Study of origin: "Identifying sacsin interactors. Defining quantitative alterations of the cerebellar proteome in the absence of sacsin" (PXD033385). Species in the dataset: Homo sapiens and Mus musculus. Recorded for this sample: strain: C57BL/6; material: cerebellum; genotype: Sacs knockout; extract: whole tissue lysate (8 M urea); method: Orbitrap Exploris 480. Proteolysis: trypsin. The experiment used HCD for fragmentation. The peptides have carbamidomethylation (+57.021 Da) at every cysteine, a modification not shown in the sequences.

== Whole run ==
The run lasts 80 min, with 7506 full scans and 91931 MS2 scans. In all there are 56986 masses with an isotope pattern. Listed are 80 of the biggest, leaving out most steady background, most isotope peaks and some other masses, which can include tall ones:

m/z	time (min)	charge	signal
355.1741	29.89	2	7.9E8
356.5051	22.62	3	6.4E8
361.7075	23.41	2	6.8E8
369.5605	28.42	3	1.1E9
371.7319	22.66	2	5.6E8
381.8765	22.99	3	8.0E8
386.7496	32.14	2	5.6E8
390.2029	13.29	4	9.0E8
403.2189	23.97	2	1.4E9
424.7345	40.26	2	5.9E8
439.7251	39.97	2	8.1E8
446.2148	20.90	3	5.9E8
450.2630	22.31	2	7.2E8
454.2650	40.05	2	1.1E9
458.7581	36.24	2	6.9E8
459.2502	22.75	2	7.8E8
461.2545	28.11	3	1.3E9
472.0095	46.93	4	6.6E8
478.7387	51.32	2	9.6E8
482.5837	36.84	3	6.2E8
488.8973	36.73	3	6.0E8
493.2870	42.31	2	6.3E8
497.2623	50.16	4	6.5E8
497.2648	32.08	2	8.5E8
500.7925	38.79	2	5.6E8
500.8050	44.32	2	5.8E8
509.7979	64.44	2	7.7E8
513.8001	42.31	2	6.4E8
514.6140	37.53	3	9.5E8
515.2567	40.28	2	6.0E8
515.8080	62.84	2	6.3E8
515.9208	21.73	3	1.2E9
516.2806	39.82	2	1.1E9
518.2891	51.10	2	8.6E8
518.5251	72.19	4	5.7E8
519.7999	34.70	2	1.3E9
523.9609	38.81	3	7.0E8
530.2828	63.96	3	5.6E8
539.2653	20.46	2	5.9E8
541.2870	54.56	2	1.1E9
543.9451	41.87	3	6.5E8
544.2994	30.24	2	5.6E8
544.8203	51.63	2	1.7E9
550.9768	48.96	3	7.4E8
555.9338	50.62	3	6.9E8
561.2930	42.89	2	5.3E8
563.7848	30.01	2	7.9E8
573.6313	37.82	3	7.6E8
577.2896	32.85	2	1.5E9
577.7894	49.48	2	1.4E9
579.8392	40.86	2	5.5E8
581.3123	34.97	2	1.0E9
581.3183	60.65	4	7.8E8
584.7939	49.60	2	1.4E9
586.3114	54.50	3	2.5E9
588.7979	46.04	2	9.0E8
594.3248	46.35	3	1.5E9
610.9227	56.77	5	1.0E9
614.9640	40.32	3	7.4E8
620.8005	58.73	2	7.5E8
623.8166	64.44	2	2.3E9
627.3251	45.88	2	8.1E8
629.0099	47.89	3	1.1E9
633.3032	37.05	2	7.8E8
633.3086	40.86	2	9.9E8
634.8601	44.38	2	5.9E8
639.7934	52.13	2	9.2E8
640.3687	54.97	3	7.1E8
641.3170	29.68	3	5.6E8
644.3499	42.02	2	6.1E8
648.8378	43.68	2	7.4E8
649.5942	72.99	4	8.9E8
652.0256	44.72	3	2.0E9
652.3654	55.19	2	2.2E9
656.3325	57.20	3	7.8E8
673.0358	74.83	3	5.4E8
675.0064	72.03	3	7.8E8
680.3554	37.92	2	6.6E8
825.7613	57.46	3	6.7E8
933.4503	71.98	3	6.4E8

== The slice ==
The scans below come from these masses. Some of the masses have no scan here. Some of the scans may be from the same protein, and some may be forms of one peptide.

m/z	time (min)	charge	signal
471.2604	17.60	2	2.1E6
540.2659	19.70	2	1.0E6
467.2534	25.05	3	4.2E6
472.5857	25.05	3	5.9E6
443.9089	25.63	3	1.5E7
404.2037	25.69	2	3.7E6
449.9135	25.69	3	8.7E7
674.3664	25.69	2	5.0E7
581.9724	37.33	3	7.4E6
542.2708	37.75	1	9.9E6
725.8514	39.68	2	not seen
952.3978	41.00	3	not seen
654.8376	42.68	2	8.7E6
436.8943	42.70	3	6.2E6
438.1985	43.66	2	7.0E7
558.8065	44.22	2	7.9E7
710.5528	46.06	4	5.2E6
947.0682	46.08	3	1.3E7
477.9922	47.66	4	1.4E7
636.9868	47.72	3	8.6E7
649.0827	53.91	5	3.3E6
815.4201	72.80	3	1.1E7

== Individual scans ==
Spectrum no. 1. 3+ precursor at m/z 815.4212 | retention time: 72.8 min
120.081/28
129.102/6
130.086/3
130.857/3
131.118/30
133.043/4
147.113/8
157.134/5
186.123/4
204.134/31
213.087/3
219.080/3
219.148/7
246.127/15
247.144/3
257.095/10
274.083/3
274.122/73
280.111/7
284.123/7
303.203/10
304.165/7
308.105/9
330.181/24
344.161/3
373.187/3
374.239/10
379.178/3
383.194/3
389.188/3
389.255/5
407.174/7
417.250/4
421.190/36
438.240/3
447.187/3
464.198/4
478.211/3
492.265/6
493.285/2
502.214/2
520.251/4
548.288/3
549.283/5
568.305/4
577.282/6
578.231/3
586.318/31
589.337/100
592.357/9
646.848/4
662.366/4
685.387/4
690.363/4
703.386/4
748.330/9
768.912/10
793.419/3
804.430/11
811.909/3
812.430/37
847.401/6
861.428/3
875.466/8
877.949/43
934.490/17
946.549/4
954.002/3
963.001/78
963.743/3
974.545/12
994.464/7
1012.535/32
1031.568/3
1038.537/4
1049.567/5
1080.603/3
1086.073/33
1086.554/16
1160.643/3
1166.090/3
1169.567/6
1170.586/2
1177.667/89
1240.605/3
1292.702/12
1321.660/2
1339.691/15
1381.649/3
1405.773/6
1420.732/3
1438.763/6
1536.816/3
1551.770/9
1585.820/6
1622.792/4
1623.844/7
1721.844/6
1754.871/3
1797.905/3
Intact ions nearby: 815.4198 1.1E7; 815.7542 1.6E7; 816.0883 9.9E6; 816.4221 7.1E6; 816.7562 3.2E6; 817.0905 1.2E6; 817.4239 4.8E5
Peptide matches:
  LCFVGLMSMIDPPRAAVPDAVGK (confident)
Marked peaks: 147.113 y1 | 204.134 y2 | 303.203 y3 | 374.239 y4 | 586.318 y6 | 685.387 y7 | 1177.667 y12 | 589.337 y12^2+ | 1292.702 y13 | 646.848 y13^2+ | 1405.773 y14 | 703.386 y14^2+ | 1536.816 y15 | 768.912 y15^2+ | 1623.844 y16 | 812.430 y16^2+ | 877.949 y17^2+ | 934.490 y18^2+ | 963.001 y19^2+ | 1012.535 y20^2+ | 1086.073 y21^2+ | 1166.090 y22^2+ | 274.122 b2 | 421.190 b3 | 577.282 b5 | 690.363 b6 | 129.102 y1-H2O | 130.086 y1-NH3 | 186.123 y2-H2O | 568.305 y6-H2O | 1160.643 y12-NH3 | 954.002 y19-H2O^2+ | 246.127 a2 | 549.283 a5 | 662.366 a6 | 213.087 internal DP | 219.080 internal MS | 219.148 internal FV-CO | 247.144 internal FV | 280.111 internal CF-CO | 284.123 internal PDA | 304.165 internal FVG | 308.105 internal CF | 383.194 internal AVPD | 407.174 internal CFV | 417.250 internal FVGL | 447.187 internal SMID | 464.198 internal CFVG | 493.285 internal PPRAA | 592.357 internal PPRAAV | 120.081 immonium F | 133.043 immonium C(cam)

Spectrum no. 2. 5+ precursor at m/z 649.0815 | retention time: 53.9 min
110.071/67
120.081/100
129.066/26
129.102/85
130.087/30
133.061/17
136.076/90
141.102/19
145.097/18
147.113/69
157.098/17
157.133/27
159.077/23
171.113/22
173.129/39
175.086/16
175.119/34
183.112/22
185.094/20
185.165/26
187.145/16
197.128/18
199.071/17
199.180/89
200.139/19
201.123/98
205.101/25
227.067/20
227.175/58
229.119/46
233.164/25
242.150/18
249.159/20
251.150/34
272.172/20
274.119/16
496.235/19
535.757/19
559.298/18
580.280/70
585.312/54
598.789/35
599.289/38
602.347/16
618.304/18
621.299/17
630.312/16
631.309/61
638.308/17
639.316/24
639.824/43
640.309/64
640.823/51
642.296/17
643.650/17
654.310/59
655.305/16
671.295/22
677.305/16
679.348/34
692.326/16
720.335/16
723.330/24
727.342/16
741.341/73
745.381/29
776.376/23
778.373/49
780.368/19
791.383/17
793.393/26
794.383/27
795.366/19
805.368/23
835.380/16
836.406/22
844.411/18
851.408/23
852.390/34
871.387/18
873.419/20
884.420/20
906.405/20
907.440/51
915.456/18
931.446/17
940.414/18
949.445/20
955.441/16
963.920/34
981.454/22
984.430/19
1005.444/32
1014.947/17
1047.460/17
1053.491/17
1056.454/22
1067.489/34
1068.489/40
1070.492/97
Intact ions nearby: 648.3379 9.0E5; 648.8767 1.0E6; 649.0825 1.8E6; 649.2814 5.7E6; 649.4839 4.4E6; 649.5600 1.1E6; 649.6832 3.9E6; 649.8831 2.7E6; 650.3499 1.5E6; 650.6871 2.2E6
Peptide matches:
  MTVAHMWFDNQIHEADTTEDQSGTSFDK (probable)
Marked peaks: 147.113 y1 | 496.235 y4 | 654.310 y6 | 741.341 y7 | 984.430 y9 | 671.295 b6 | 906.405 b15^2+ | 963.920 b16^2+ | 129.102 y1-H2O | 130.087 y1-NH3 | 723.330 y7-H2O | 1005.444 b17-H2O^2+ | 1056.454 b18-NH3^2+ | 205.101 a2 | 110.071 immonium H | 120.081 immonium F

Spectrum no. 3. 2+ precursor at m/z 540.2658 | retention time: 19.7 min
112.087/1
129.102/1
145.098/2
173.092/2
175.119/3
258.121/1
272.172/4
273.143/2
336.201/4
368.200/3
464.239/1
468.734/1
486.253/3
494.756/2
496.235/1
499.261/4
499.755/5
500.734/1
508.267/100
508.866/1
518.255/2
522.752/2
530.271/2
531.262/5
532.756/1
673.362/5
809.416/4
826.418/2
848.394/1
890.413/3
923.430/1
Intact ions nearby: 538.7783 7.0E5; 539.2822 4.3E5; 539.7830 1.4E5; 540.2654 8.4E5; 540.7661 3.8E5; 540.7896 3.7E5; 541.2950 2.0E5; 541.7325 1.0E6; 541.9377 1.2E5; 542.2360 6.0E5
Peptide matches:
  ATGDRTVM[Oxidation]GR (likely)
Marked peaks: 175.119 y1 | 368.200 y6^2+ | 173.092 b2 | 848.394 b8 | 336.201 y6-CH4SO^2+ | 890.413 y8-NH3 | 496.235 y9-NH3^2+ | 145.098 a2 | 508.267 parent-CH4SO^2+ | 531.262 parent-H2O^2+ | 112.087 immonium R-NH3

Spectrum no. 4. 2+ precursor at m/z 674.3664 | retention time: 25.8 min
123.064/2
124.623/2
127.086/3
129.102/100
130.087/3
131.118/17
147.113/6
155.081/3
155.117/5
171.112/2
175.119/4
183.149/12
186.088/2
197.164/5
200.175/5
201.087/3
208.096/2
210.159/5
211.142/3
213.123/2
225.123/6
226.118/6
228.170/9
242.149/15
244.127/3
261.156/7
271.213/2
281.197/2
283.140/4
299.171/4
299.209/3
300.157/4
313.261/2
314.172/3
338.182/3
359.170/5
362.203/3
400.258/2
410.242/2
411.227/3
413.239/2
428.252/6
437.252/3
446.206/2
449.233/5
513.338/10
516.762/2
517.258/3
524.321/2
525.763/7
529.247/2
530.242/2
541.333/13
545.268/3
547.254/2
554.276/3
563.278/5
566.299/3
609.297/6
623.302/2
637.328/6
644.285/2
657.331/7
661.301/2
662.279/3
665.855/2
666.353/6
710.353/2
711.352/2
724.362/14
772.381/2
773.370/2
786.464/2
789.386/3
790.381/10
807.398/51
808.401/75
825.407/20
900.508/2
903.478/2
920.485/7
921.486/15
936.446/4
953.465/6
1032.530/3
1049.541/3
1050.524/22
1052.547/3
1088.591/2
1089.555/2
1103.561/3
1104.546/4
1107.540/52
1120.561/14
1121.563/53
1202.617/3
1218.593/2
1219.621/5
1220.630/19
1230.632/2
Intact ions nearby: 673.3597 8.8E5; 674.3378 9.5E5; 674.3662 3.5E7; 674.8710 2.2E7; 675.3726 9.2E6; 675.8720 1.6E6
Peptide matches:
  KVAEIPFNSTNK (confident)
Marked peaks: 147.113 y1 | 261.156 y2 | 362.203 y3 | 449.233 y4 | 563.278 y5 | 710.353 y6 | 807.398 y7 | 920.485 y8 | 1120.561 y10 | 1219.621 y11 | 228.170 b2 | 299.209 b3 | 428.252 b4 | 541.333 b5 | 129.102 y1-H2O | 130.087 y1-NH3 | 244.127 y2-NH3 | 545.268 y5-H2O | 789.386 y7-H2O | 790.381 y7-NH3 | 1202.617 y11-NH3 | 210.159 b2-H2O | 211.142 b2-NH3 | 281.197 b3-H2O | 410.242 b4-H2O | 411.227 b4-NH3 | 200.175 a2 | 271.213 a3 | 400.258 a4 | 513.338 a5 | 665.855 parent-NH3^2+ | 300.157 internal VAE | 314.172 internal AEI | 359.170 internal PFN | 413.239 internal VAEI | 446.206 internal PFNS | 547.254 internal PFNST

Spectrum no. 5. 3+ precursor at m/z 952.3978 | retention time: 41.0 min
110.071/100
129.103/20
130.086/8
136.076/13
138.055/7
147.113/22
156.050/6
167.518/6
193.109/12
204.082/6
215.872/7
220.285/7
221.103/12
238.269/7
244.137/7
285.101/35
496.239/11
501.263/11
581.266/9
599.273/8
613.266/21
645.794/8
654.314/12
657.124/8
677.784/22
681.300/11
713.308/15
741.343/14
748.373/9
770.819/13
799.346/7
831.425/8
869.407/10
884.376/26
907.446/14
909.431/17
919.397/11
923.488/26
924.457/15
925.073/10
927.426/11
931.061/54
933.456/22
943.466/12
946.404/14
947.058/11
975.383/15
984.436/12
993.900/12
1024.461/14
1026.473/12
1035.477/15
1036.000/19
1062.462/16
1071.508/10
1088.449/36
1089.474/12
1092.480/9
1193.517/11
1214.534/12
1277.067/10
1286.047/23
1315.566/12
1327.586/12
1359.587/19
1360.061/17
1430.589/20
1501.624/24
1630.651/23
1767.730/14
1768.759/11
Relative to scan 2, the neutral mass is about 386.20 Da lighter. Shared peaks include scan 2's y1, y4, y6, y7 and y9. Moved by the same mass, divided by the ion's charge: scan 2's b6 to 285.101 (b2 here), b15^2+ to 713.308 (b11^2+ here), b16^2+ to 770.819 (b12^2+ here).
Peptide matches:
  HM[Oxidation]WFDNQIHEADTTEDQSGTSFDK (probable)
  H[Oxidation]MWFDNQIHEADTTEDQSGTSFDK (unlikely)
Marked peaks (best match): 147.113 y1 | 496.239 y4 | 654.314 y6 | 741.343 y7 | 869.407 y8 | 984.436 y9 | 1214.534 y11 | 1315.566 y12 | 1430.589 y13 | 1501.624 y14 | 1630.651 y15 | 1767.730 y16 | 884.376 y16^2+ | 1286.047 y22^2+ | 1359.587 y23^2+ | 285.101 b2 | 975.383 b7 | 1088.449 b8 | 613.266 b9^2+ | 677.784 b10^2+ | 713.308 b11^2+ | 770.819 b12^2+ | 993.900 b16^2+ | 129.103 y1-H2O | 130.086 y1-NH3 | 1277.067 y22-H2O^2+ | 221.103 b2-CH4SO | 1024.461 b8-CH4SO | 946.404 parent-H2O^3+ | 110.071 immonium H

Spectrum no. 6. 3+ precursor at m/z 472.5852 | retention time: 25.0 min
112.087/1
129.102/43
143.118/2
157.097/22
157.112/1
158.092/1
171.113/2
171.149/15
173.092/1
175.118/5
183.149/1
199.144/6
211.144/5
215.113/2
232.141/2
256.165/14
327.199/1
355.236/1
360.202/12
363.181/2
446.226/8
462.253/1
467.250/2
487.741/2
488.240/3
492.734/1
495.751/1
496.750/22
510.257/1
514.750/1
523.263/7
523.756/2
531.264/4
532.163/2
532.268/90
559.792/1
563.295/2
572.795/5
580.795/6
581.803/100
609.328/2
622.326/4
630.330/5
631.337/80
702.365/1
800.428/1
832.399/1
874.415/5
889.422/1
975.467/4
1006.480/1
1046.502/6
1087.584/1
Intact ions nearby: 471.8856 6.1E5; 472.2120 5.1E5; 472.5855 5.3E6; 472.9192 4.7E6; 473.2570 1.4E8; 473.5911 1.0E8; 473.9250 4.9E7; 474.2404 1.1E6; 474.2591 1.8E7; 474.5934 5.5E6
Peptide matches:
  GVVVATGDRT[Dehydrated]VM[Oxidation]GR (possible)
  GVVVATGD[Dehydrated]RTVM[Oxidation]GR (unlikely)
  GVVVAT[Dehydrated]GDRTVM[Oxidation]GR (unlikely)
Marked peaks (best match): 175.118 y1 | 232.141 y2 | 832.399 y7 | 889.422 y8 | 495.751 y9^2+ | 531.264 y10^2+ | 580.795 y11^2+ | 630.330 y12^2+ | 157.097 b2 | 256.165 b3 | 355.236 b4 | 158.092 y1-NH3 | 215.113 y2-NH3 | 129.102 a2 | 112.087 immonium R-NH3

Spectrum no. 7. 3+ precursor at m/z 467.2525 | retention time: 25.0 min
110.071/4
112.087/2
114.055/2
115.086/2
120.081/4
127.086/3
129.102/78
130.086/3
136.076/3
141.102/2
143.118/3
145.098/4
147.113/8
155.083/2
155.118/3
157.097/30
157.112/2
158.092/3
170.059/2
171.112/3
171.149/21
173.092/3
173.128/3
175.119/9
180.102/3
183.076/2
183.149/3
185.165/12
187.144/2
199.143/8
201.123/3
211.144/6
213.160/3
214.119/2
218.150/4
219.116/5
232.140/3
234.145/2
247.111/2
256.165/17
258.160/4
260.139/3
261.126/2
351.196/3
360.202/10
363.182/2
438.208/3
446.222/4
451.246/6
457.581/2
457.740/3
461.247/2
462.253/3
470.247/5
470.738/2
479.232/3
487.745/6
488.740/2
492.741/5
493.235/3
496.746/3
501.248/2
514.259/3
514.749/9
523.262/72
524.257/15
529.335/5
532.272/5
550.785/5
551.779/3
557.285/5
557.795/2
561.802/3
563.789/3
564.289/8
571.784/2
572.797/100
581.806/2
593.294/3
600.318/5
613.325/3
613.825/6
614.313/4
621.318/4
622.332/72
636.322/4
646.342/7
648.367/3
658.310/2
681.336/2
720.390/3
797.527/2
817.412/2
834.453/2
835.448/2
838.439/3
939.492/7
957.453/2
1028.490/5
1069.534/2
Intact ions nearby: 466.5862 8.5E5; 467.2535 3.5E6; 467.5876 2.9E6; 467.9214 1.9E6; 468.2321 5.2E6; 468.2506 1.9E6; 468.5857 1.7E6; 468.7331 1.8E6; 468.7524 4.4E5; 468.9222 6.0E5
Peptide matches: none found

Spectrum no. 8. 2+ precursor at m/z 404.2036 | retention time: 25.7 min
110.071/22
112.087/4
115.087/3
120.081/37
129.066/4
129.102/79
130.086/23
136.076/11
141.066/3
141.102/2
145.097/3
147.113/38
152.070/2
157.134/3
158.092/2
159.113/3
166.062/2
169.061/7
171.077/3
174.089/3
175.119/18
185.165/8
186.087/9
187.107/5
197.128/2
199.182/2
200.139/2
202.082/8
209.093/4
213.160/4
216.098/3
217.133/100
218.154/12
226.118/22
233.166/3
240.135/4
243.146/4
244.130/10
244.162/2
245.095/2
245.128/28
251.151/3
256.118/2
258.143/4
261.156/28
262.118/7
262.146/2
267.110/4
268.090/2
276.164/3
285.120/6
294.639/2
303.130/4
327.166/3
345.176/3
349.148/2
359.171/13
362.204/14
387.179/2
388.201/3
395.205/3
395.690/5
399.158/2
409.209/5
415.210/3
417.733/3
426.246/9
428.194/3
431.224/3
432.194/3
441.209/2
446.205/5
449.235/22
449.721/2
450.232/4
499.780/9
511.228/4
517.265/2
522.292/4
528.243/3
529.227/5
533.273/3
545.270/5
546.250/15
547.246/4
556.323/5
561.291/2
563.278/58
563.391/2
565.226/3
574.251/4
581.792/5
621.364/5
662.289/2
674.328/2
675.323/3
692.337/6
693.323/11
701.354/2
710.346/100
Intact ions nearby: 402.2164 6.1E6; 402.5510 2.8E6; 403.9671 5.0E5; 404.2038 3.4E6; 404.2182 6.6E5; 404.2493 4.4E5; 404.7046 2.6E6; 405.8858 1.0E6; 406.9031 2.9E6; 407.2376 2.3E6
Against scan 4, this peptide measures about 540.33 Da lighter. The two peak together, so the shorter may have broken off the longer in the ion source. The peaks in common include that scan's y1, y2, y3, y4, y5 and y6.
Peptide matches:
  PFNSTNK (confident)
Marked peaks: 147.113 y1 | 261.156 y2 | 362.204 y3 | 449.235 y4 | 563.278 y5 | 710.346 y6 | 245.128 b2 | 359.171 b3 | 446.205 b4 | 547.246 b5 | 129.102 y1-H2O | 130.086 y1-NH3 | 243.146 y2-H2O | 244.130 y2-NH3 | 345.176 y3-NH3 | 431.224 y4-H2O | 545.270 y5-H2O | 546.250 y5-NH3 | 692.337 y6-H2O | 693.323 y6-NH3 | 428.194 b4-H2O | 217.133 a2 | 395.690 parent-NH3^2+ | 174.089 internal NS-CO | 202.082 internal NS | 216.098 internal TN | 262.118 internal FN | 285.120 internal NST-H2O | 303.130 internal NST | 349.148 internal FNS | 120.081 immonium F

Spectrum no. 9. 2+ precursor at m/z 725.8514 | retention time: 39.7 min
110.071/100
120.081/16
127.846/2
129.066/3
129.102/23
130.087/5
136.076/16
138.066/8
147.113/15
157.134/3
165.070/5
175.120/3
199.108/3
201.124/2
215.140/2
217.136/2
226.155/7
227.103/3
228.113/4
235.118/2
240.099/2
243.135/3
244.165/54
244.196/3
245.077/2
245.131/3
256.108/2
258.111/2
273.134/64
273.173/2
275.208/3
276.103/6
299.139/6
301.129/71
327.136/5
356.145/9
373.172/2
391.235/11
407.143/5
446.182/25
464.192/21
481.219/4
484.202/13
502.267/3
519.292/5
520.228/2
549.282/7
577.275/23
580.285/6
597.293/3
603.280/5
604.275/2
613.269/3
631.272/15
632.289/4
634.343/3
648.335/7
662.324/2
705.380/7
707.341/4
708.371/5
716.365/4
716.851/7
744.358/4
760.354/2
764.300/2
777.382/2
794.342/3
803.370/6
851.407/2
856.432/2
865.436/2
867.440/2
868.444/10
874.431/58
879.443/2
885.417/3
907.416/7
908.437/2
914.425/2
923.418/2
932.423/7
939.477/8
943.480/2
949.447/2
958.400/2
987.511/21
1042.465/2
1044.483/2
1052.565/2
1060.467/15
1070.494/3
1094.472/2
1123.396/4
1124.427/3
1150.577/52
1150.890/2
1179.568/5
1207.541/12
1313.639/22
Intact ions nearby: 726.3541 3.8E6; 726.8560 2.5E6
Peptide matches:
  HYYLPEEQFPK (confident)
Marked peaks: 147.113 y1 | 244.165 y2 | 391.235 y3 | 519.292 y4 | 648.335 y5 | 777.382 y6 | 874.431 y7 | 987.511 y8 | 1150.577 y9 | 1313.639 y10 | 301.129 b2 | 464.192 b3 | 577.275 b4 | 803.370 b6 | 1060.467 b8 | 1207.541 b9 | 604.275 b9^2+ | 129.102 y1-H2O | 130.087 y1-NH3 | 226.155 y2-H2O | 502.267 y4-NH3 | 760.354 y6-NH3 | 446.182 b3-H2O | 1042.465 b8-H2O | 273.134 a2 | 549.282 a4 | 716.851 parent-H2O^2+ | 199.108 internal PE-CO | 227.103 internal PE | 245.131 internal FP | 299.139 internal YY-CO | 327.136 internal YY | 356.145 internal PEE | 484.202 internal PEEQ | 631.272 internal PEEQF | 110.071 immonium H | 120.081 immonium F | 136.076 immonium Y

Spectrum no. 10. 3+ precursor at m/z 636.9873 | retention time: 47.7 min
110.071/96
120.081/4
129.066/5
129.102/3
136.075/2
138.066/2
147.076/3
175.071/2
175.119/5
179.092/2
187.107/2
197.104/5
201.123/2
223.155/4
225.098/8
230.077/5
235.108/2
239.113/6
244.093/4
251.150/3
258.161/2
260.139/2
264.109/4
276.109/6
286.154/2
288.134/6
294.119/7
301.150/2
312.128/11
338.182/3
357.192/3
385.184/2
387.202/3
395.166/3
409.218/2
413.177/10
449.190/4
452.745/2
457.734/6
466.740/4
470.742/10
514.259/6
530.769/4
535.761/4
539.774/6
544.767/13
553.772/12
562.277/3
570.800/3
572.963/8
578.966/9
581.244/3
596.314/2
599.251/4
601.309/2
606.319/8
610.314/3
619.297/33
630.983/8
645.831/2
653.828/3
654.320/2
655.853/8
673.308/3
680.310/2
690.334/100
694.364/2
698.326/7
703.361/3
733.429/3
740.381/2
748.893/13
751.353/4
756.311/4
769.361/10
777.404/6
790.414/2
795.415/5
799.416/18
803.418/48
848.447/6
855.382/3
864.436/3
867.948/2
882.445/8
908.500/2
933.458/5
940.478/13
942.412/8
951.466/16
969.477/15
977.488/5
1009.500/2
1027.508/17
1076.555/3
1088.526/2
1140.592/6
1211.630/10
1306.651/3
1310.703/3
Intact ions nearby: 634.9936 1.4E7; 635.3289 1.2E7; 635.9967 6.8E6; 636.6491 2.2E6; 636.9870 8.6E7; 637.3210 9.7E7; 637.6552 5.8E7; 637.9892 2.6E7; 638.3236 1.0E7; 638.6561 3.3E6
Peptide matches:
  SSHTWVALSHIAGLCNR (confident)
Marked peaks: 175.119 y1 | 449.190 y3 | 225.098 y3^2+ | 562.277 y4 | 619.297 y5 | 690.334 y6 | 803.418 y7 | 940.478 y8 | 470.742 y8^2+ | 1027.508 y9 | 514.259 y9^2+ | 1140.592 y10 | 570.800 y10^2+ | 1211.630 y11 | 606.319 y11^2+ | 1310.703 y12 | 655.853 y12^2+ | 748.893 y13^2+ | 799.416 y14^2+ | 867.948 y15^2+ | 578.966 y15^3+ | 175.071 b2 | 312.128 b3 | 413.177 b4 | 599.251 b5 | 698.326 b6 | 769.361 b7 | 385.184 b7^2+ | 882.445 b8 | 969.477 b9 | 553.772 b10^2+ | 610.314 b11^2+ | 645.831 b12^2+ | 673.308 y6-NH3 | 1009.500 y9-H2O | 740.381 y13-NH3^2+ | 790.414 y14-H2O^2+ | 294.119 b3-H2O | 395.166 b4-H2O | 581.244 b5-H2O | 680.310 b6-H2O | 751.353 b7-H2O | 864.436 b8-H2O | 951.466 b9-H2O | 1088.526 b10-H2O | 544.767 b10-H2O^2+ | 601.309 b11-H2O^2+ | 147.076 a2 | 630.983 parent-H2O^3+ | 129.066 internal AG | 201.123 internal LS | 223.155 internal HI-CO | 239.113 internal HT | 251.150 internal HI | 258.161 internal WV-CO | 260.139 internal TW-CO | 286.154 internal WV | 288.134 internal TW | 338.182 internal LSH | 357.192 internal WVA | 387.202 internal TWV | 409.218 internal ALSH | 110.071 immonium H

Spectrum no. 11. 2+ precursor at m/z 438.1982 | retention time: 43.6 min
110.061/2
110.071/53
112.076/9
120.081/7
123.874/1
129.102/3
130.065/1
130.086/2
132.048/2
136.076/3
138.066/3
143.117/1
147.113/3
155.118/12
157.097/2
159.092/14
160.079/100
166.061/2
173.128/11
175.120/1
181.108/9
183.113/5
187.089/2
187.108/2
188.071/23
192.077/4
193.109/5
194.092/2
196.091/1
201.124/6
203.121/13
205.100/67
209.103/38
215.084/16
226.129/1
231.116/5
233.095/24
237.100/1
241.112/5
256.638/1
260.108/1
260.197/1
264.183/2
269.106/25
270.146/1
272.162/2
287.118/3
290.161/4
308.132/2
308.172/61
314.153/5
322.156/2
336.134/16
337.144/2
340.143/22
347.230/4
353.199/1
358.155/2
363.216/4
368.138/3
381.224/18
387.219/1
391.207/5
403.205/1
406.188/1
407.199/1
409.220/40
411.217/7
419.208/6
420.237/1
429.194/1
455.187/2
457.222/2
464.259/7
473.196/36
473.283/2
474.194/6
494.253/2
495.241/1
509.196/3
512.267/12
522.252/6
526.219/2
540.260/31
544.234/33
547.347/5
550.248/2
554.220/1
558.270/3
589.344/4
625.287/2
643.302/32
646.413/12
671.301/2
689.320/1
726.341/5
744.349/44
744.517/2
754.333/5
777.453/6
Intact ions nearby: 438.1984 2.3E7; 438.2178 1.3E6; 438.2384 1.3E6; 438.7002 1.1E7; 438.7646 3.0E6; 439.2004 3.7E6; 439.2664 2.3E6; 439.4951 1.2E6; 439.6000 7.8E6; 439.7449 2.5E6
Peptide matches:
  MTVAHMW (confident)
Marked peaks: 205.100 y1 | 336.134 y2 | 473.196 y3 | 544.234 y4 | 643.302 y5 | 322.156 y5^2+ | 744.349 y6 | 233.095 b2 | 403.205 b4 | 540.260 b5 | 671.301 b6 | 455.187 y3-H2O | 726.341 y6-H2O | 215.084 b2-H2O | 314.153 b3-H2O | 522.252 b5-H2O | 512.267 a5 | 429.194 parent-H2O^2+ | 272.162 internal TVA | 308.172 internal VAH | 340.143 internal AHM | 409.220 internal TVAH | 110.071 immonium H | 159.092 immonium W

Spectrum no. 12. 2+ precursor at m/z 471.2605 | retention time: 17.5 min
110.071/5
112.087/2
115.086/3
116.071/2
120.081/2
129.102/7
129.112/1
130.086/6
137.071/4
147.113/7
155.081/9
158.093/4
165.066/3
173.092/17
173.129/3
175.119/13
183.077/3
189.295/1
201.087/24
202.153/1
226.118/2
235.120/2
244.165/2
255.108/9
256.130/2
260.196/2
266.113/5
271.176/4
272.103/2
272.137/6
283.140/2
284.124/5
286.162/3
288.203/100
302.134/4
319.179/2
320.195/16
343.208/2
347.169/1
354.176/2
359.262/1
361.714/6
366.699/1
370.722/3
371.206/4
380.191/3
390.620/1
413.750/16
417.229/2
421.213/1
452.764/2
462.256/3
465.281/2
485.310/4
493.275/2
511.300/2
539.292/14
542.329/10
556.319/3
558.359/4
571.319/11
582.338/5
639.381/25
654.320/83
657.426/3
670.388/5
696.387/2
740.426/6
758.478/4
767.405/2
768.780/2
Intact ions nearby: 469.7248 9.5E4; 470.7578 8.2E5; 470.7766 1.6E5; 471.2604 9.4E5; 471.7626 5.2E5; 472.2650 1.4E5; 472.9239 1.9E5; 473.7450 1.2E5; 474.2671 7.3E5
Peptide matches:
  DRVPADLR (possible)
  DRVPADIR (possible)
Marked peaks (best match): 175.119 y1 | 288.203 y2 | 571.319 y5 | 286.162 y5^2+ | 670.388 y6 | 413.750 y7^2+ | 272.137 b2 | 371.206 b3 | 539.292 b5 | 654.320 b6 | 767.405 b7 | 158.093 y1-NH3 | 271.176 y2-NH3 | 255.108 b2-NH3 | 354.176 b3-NH3 | 226.118 b4-NH3^2+ | 343.208 a3 | 511.300 a5 | 462.256 parent-H2O^2+ | 284.124 internal PAD | 112.087 immonium R-NH3 | 129.112 immonium R

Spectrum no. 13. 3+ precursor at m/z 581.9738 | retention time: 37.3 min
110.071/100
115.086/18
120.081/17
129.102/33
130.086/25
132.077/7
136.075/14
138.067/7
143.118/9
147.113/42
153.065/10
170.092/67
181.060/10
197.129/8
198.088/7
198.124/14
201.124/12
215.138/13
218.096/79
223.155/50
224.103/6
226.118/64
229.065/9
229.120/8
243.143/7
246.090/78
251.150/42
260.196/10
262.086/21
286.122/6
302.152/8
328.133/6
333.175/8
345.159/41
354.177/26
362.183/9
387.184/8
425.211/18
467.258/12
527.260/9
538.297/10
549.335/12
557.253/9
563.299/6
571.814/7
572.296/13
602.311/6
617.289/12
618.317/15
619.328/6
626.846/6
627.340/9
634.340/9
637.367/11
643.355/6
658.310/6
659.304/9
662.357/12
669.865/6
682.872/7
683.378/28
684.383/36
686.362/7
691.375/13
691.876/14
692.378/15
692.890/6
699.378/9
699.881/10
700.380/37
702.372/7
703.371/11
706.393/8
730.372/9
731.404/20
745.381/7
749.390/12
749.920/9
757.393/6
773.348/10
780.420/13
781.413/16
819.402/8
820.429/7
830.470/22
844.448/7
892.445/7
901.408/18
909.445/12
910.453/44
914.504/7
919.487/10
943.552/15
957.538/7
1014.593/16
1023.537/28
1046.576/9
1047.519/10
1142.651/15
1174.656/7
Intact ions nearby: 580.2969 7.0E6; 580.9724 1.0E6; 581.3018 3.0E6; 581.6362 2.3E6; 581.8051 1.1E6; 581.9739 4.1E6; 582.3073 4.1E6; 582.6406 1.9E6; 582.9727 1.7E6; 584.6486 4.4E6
Peptide matches:
  NM[Oxidation]VP[Oxidation]QQALVIREGEK (likely)
Marked peaks: 147.113 y1 | 333.175 y3 | 618.317 y5 | 731.404 y6 | 830.470 y7 | 943.552 y8 | 1014.593 y9 | 1142.651 y10 | 692.378 y12^2+ | 262.086 b2 | 129.102 y1-H2O | 130.086 y1-NH3 | 626.846 y11-H2O^2+ | 627.340 y11-NH3^2+ | 683.378 y12-H2O^2+ | 198.088 b2-CH4SO

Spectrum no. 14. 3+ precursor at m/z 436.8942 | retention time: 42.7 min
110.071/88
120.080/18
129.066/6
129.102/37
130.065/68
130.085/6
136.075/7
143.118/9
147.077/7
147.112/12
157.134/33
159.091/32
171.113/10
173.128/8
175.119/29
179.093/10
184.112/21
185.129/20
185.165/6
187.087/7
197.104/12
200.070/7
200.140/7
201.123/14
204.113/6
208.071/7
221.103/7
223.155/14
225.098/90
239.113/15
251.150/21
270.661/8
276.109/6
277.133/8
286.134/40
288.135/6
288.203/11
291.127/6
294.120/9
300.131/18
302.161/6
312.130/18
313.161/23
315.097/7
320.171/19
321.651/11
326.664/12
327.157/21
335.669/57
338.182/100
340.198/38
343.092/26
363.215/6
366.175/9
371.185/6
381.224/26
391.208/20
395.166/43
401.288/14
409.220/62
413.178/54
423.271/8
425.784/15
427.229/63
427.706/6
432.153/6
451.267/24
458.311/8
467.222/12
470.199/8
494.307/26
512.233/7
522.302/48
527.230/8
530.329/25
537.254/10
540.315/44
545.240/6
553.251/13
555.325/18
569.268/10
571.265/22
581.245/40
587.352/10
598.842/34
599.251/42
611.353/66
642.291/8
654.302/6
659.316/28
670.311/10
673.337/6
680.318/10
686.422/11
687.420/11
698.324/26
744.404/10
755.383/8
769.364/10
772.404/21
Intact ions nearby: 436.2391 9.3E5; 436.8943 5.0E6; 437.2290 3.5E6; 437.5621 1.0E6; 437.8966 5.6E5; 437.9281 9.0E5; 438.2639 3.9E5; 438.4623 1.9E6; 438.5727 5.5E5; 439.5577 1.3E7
Relative to scan 10, this peptide measures about 600.28 Da lighter. The peaks in common include scan 10's b3, b4, b5, b6 and b7. Shifted by that mass, divided by the ion's charge: scan 10's y8 to 340.198 (y3 here), y9 to 427.229 (y4 here), y10 to 540.315 (y5 here), y10^2+ to 270.661 (y5^2+ here), y11 to 611.353 (y6 here).
Peptide matches:
  SSHTWVALSHIA (confident)
Marked peaks: 340.198 y3 | 427.229 y4 | 540.315 y5 | 270.661 y5^2+ | 611.353 y6 | 312.130 b3 | 413.178 b4 | 599.251 b5 | 300.131 b5^2+ | 698.324 b6 | 769.364 b7 | 185.129 y2-H2O | 409.220 y4-H2O | 522.302 y5-H2O | 294.120 b3-H2O | 395.166 b4-H2O | 581.245 b5-H2O | 291.127 b5-H2O^2+ | 680.318 b6-H2O | 147.077 a2 | 571.265 a5 | 320.171 internal LSH-H2O | 338.182 internal LSH | 451.267 internal LSHI | 110.071 immonium H | 159.091 immonium W

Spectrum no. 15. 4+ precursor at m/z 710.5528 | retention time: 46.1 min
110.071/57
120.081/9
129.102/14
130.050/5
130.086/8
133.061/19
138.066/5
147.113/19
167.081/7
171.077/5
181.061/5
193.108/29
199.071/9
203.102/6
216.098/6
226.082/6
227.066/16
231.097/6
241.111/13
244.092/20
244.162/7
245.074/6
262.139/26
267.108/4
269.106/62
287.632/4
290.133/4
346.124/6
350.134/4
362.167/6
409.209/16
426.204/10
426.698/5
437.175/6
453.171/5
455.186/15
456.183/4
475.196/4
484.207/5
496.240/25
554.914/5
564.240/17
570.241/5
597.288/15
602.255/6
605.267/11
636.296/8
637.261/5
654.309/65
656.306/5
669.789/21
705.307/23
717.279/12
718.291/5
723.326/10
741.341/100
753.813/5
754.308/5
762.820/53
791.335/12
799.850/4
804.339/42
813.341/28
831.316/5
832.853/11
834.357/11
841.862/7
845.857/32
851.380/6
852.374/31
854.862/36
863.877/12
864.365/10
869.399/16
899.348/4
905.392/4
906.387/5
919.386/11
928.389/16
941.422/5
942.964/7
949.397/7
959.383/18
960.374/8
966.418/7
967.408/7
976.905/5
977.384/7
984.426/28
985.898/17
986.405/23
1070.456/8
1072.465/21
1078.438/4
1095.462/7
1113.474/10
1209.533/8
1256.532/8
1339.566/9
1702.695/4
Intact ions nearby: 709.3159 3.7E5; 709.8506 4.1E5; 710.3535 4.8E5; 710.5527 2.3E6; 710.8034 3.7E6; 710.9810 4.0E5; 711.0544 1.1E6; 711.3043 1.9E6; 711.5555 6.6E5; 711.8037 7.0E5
Relative to scan 5, the neutral mass is about 15.99 Da lighter. Recurring here: scan 5's y1, y4, y6, y7, y8 and y9. Shifted by that mass, divided by the ion's charge: scan 5's b2 to 269.106, b7 to 959.383, b8 to 1072.465, b9^2+ to 605.267, b10^2+ to 669.789.
Peptide matches:
  HMWFDNQIHEADTTEDQSGTSFDK (confident)
Marked peaks: 147.113 y1 | 262.139 y2 | 409.209 y3 | 496.240 y4 | 597.288 y5 | 654.309 y6 | 741.341 y7 | 869.399 y8 | 984.426 y9 | 1113.474 y10 | 269.106 b2 | 455.186 b3 | 602.255 b4 | 717.279 b5 | 831.316 b6 | 959.383 b7 | 1072.465 b8 | 1209.533 b9 | 605.267 b9^2+ | 669.789 b10^2+ | 705.307 b11^2+ | 762.820 b12^2+ | 813.341 b13^2+ | 928.389 b15^2+ | 985.898 b16^2+ | 129.102 y1-H2O | 130.086 y1-NH3 | 636.296 y6-H2O | 723.326 y7-H2O | 362.167 y7-H2O^2+ | 852.374 y8-NH3 | 966.418 y9-H2O | 967.408 y9-NH3 | 484.207 y9-NH3^2+ | 1095.462 y10-H2O | 437.175 b3-H2O | 753.813 b12-H2O^2+ | 754.308 b12-NH3^2+ | 804.339 b13-H2O^2+ | 854.862 b14-H2O^2+ | 919.386 b15-H2O^2+ | 976.905 b16-H2O^2+ | 977.384 b16-NH3^2+ | 241.111 a2 | 203.102 internal TT | 216.098 internal QS | 231.097 internal TE | 244.092 internal DQ | 267.108 internal HE | 346.124 internal TED | 350.134 internal SFD | 453.171 internal HEAD | 110.071 immonium H | 120.081 immonium F | 986.405 b16^2+ isotope

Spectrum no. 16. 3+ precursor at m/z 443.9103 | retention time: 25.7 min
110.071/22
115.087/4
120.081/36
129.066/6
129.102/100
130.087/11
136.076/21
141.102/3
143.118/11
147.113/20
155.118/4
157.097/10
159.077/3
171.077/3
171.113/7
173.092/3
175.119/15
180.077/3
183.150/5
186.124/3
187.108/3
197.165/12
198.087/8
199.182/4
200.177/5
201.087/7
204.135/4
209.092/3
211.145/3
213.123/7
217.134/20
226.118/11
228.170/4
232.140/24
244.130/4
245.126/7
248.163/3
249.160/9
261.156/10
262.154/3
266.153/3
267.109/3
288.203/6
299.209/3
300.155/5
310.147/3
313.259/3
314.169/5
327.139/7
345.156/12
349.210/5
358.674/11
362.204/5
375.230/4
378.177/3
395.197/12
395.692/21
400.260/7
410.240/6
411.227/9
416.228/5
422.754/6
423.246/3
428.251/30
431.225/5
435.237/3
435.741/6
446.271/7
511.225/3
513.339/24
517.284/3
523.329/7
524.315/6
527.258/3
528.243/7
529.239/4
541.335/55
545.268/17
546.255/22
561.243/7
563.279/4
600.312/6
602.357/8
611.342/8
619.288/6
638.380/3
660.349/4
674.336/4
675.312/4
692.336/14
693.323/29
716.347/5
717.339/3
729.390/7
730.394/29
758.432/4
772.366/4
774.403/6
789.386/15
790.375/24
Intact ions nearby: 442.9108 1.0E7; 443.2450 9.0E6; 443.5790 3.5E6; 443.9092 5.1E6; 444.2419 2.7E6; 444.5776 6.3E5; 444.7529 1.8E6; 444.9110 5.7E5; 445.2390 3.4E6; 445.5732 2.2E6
Against scan 4, this peptide measures about 18.01 Da lighter. Shared peaks include scan 4's b2, b3, b4, b5, y1, y2 and y3. Shifted by that mass: that scan's y4 to 431.225, y5 to 545.268, y6 to 692.336, y7 to 789.386.
Peptide matches:
  KVAEIPFNS[Dehydrated]TNK (likely)
  KVAEIPFNST[Dehydrated]NK (unlikely)
Marked peaks (best match): 147.113 y1 | 261.156 y2 | 362.204 y3 | 431.225 y4 | 545.268 y5 | 692.336 y6 | 789.386 y7 | 395.197 y7^2+ | 228.170 b2 | 299.209 b3 | 428.251 b4 | 541.335 b5 | 638.380 b6 | 129.102 y1-H2O | 130.087 y1-NH3 | 244.130 y2-NH3 | 173.092 y3-NH3^2+ | 527.258 y5-H2O | 528.243 y5-NH3 | 675.312 y6-NH3 | 772.366 y7-NH3 | 211.145 b2-NH3 | 141.102 b3-H2O^2+ | 410.240 b4-H2O | 411.227 b4-NH3 | 523.329 b5-H2O | 200.177 a2 | 513.339 a5 | 300.155 internal VAE | 314.169 internal AEI | 529.239 internal PFNS[Dehydrated]T | 120.081 immonium F

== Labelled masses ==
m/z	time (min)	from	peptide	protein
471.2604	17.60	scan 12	DRVPADLR (I or L uncertain)	Atp1a3 (or a close relative)
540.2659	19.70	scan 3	ATGDRTVM[Oxidation]GR (uncertain)	Atp1a3 (or a close relative), if the peptide is right
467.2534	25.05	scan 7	no label	-
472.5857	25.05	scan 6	GVVVATGDRT[Dehydrated]VM[Oxidation]GR (site uncertain)	Atp1a3
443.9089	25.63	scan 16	KVAEIPFNS[Dehydrated]TNK (site uncertain)	Atp1a3 (or a close relative)
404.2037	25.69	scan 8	PFNSTNK	Atp1a3 (or a close relative)
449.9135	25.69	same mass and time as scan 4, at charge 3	KVAEIPFNSTNK	Atp1a3 (or a close relative)
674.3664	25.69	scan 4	KVAEIPFNSTNK	Atp1a3 (or a close relative)
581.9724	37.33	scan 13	NM[Oxidation]VP[Oxidation]QQALVIREGEK (uncertain)	Atp1a3 (or a close relative), if the peptide is right
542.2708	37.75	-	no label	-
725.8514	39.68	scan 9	HYYLPEEQFPK	Atp1a3
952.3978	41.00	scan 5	HM[Oxidation]WFDNQIHEADTTEDQSGTSFDK (site uncertain)	Atp1a3
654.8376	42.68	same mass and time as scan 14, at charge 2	SSHTWVALSHIA	Atp1a3
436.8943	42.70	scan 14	SSHTWVALSHIA	Atp1a3
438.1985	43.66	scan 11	MTVAHMW	Atp1a3 (or a close relative)
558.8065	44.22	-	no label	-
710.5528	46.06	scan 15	HMWFDNQIHEADTTEDQSGTSFDK	Atp1a3
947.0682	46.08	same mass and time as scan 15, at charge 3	HMWFDNQIHEADTTEDQSGTSFDK	Atp1a3
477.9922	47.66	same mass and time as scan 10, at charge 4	SSHTWVALSHIAGLCNR	Atp1a3
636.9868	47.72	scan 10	SSHTWVALSHIAGLCNR	Atp1a3
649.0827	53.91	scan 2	MTVAHMWFDNQIHEADTTEDQSGTSFDK	Atp1a3
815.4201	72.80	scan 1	LCFVGLMSMIDPPRAAVPDAVGK	Atp1a3 (or a close relative)

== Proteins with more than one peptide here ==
- Scans 1, 2, 4, 5, 6, 8, 9, 10, 11, 12, 14, 15 and 16: 11 peptides of Sodium/potassium-transporting ATPase subunit alpha-3 (Atp1a3, Q6PIC6). These scans cover residues 187-194, 246-259, 376-420, 466-477, 547-557 and 573-595 of its 1013 residues. 5 of the peptides could also come from a close relative. Scans 3 and 13 may belong here too.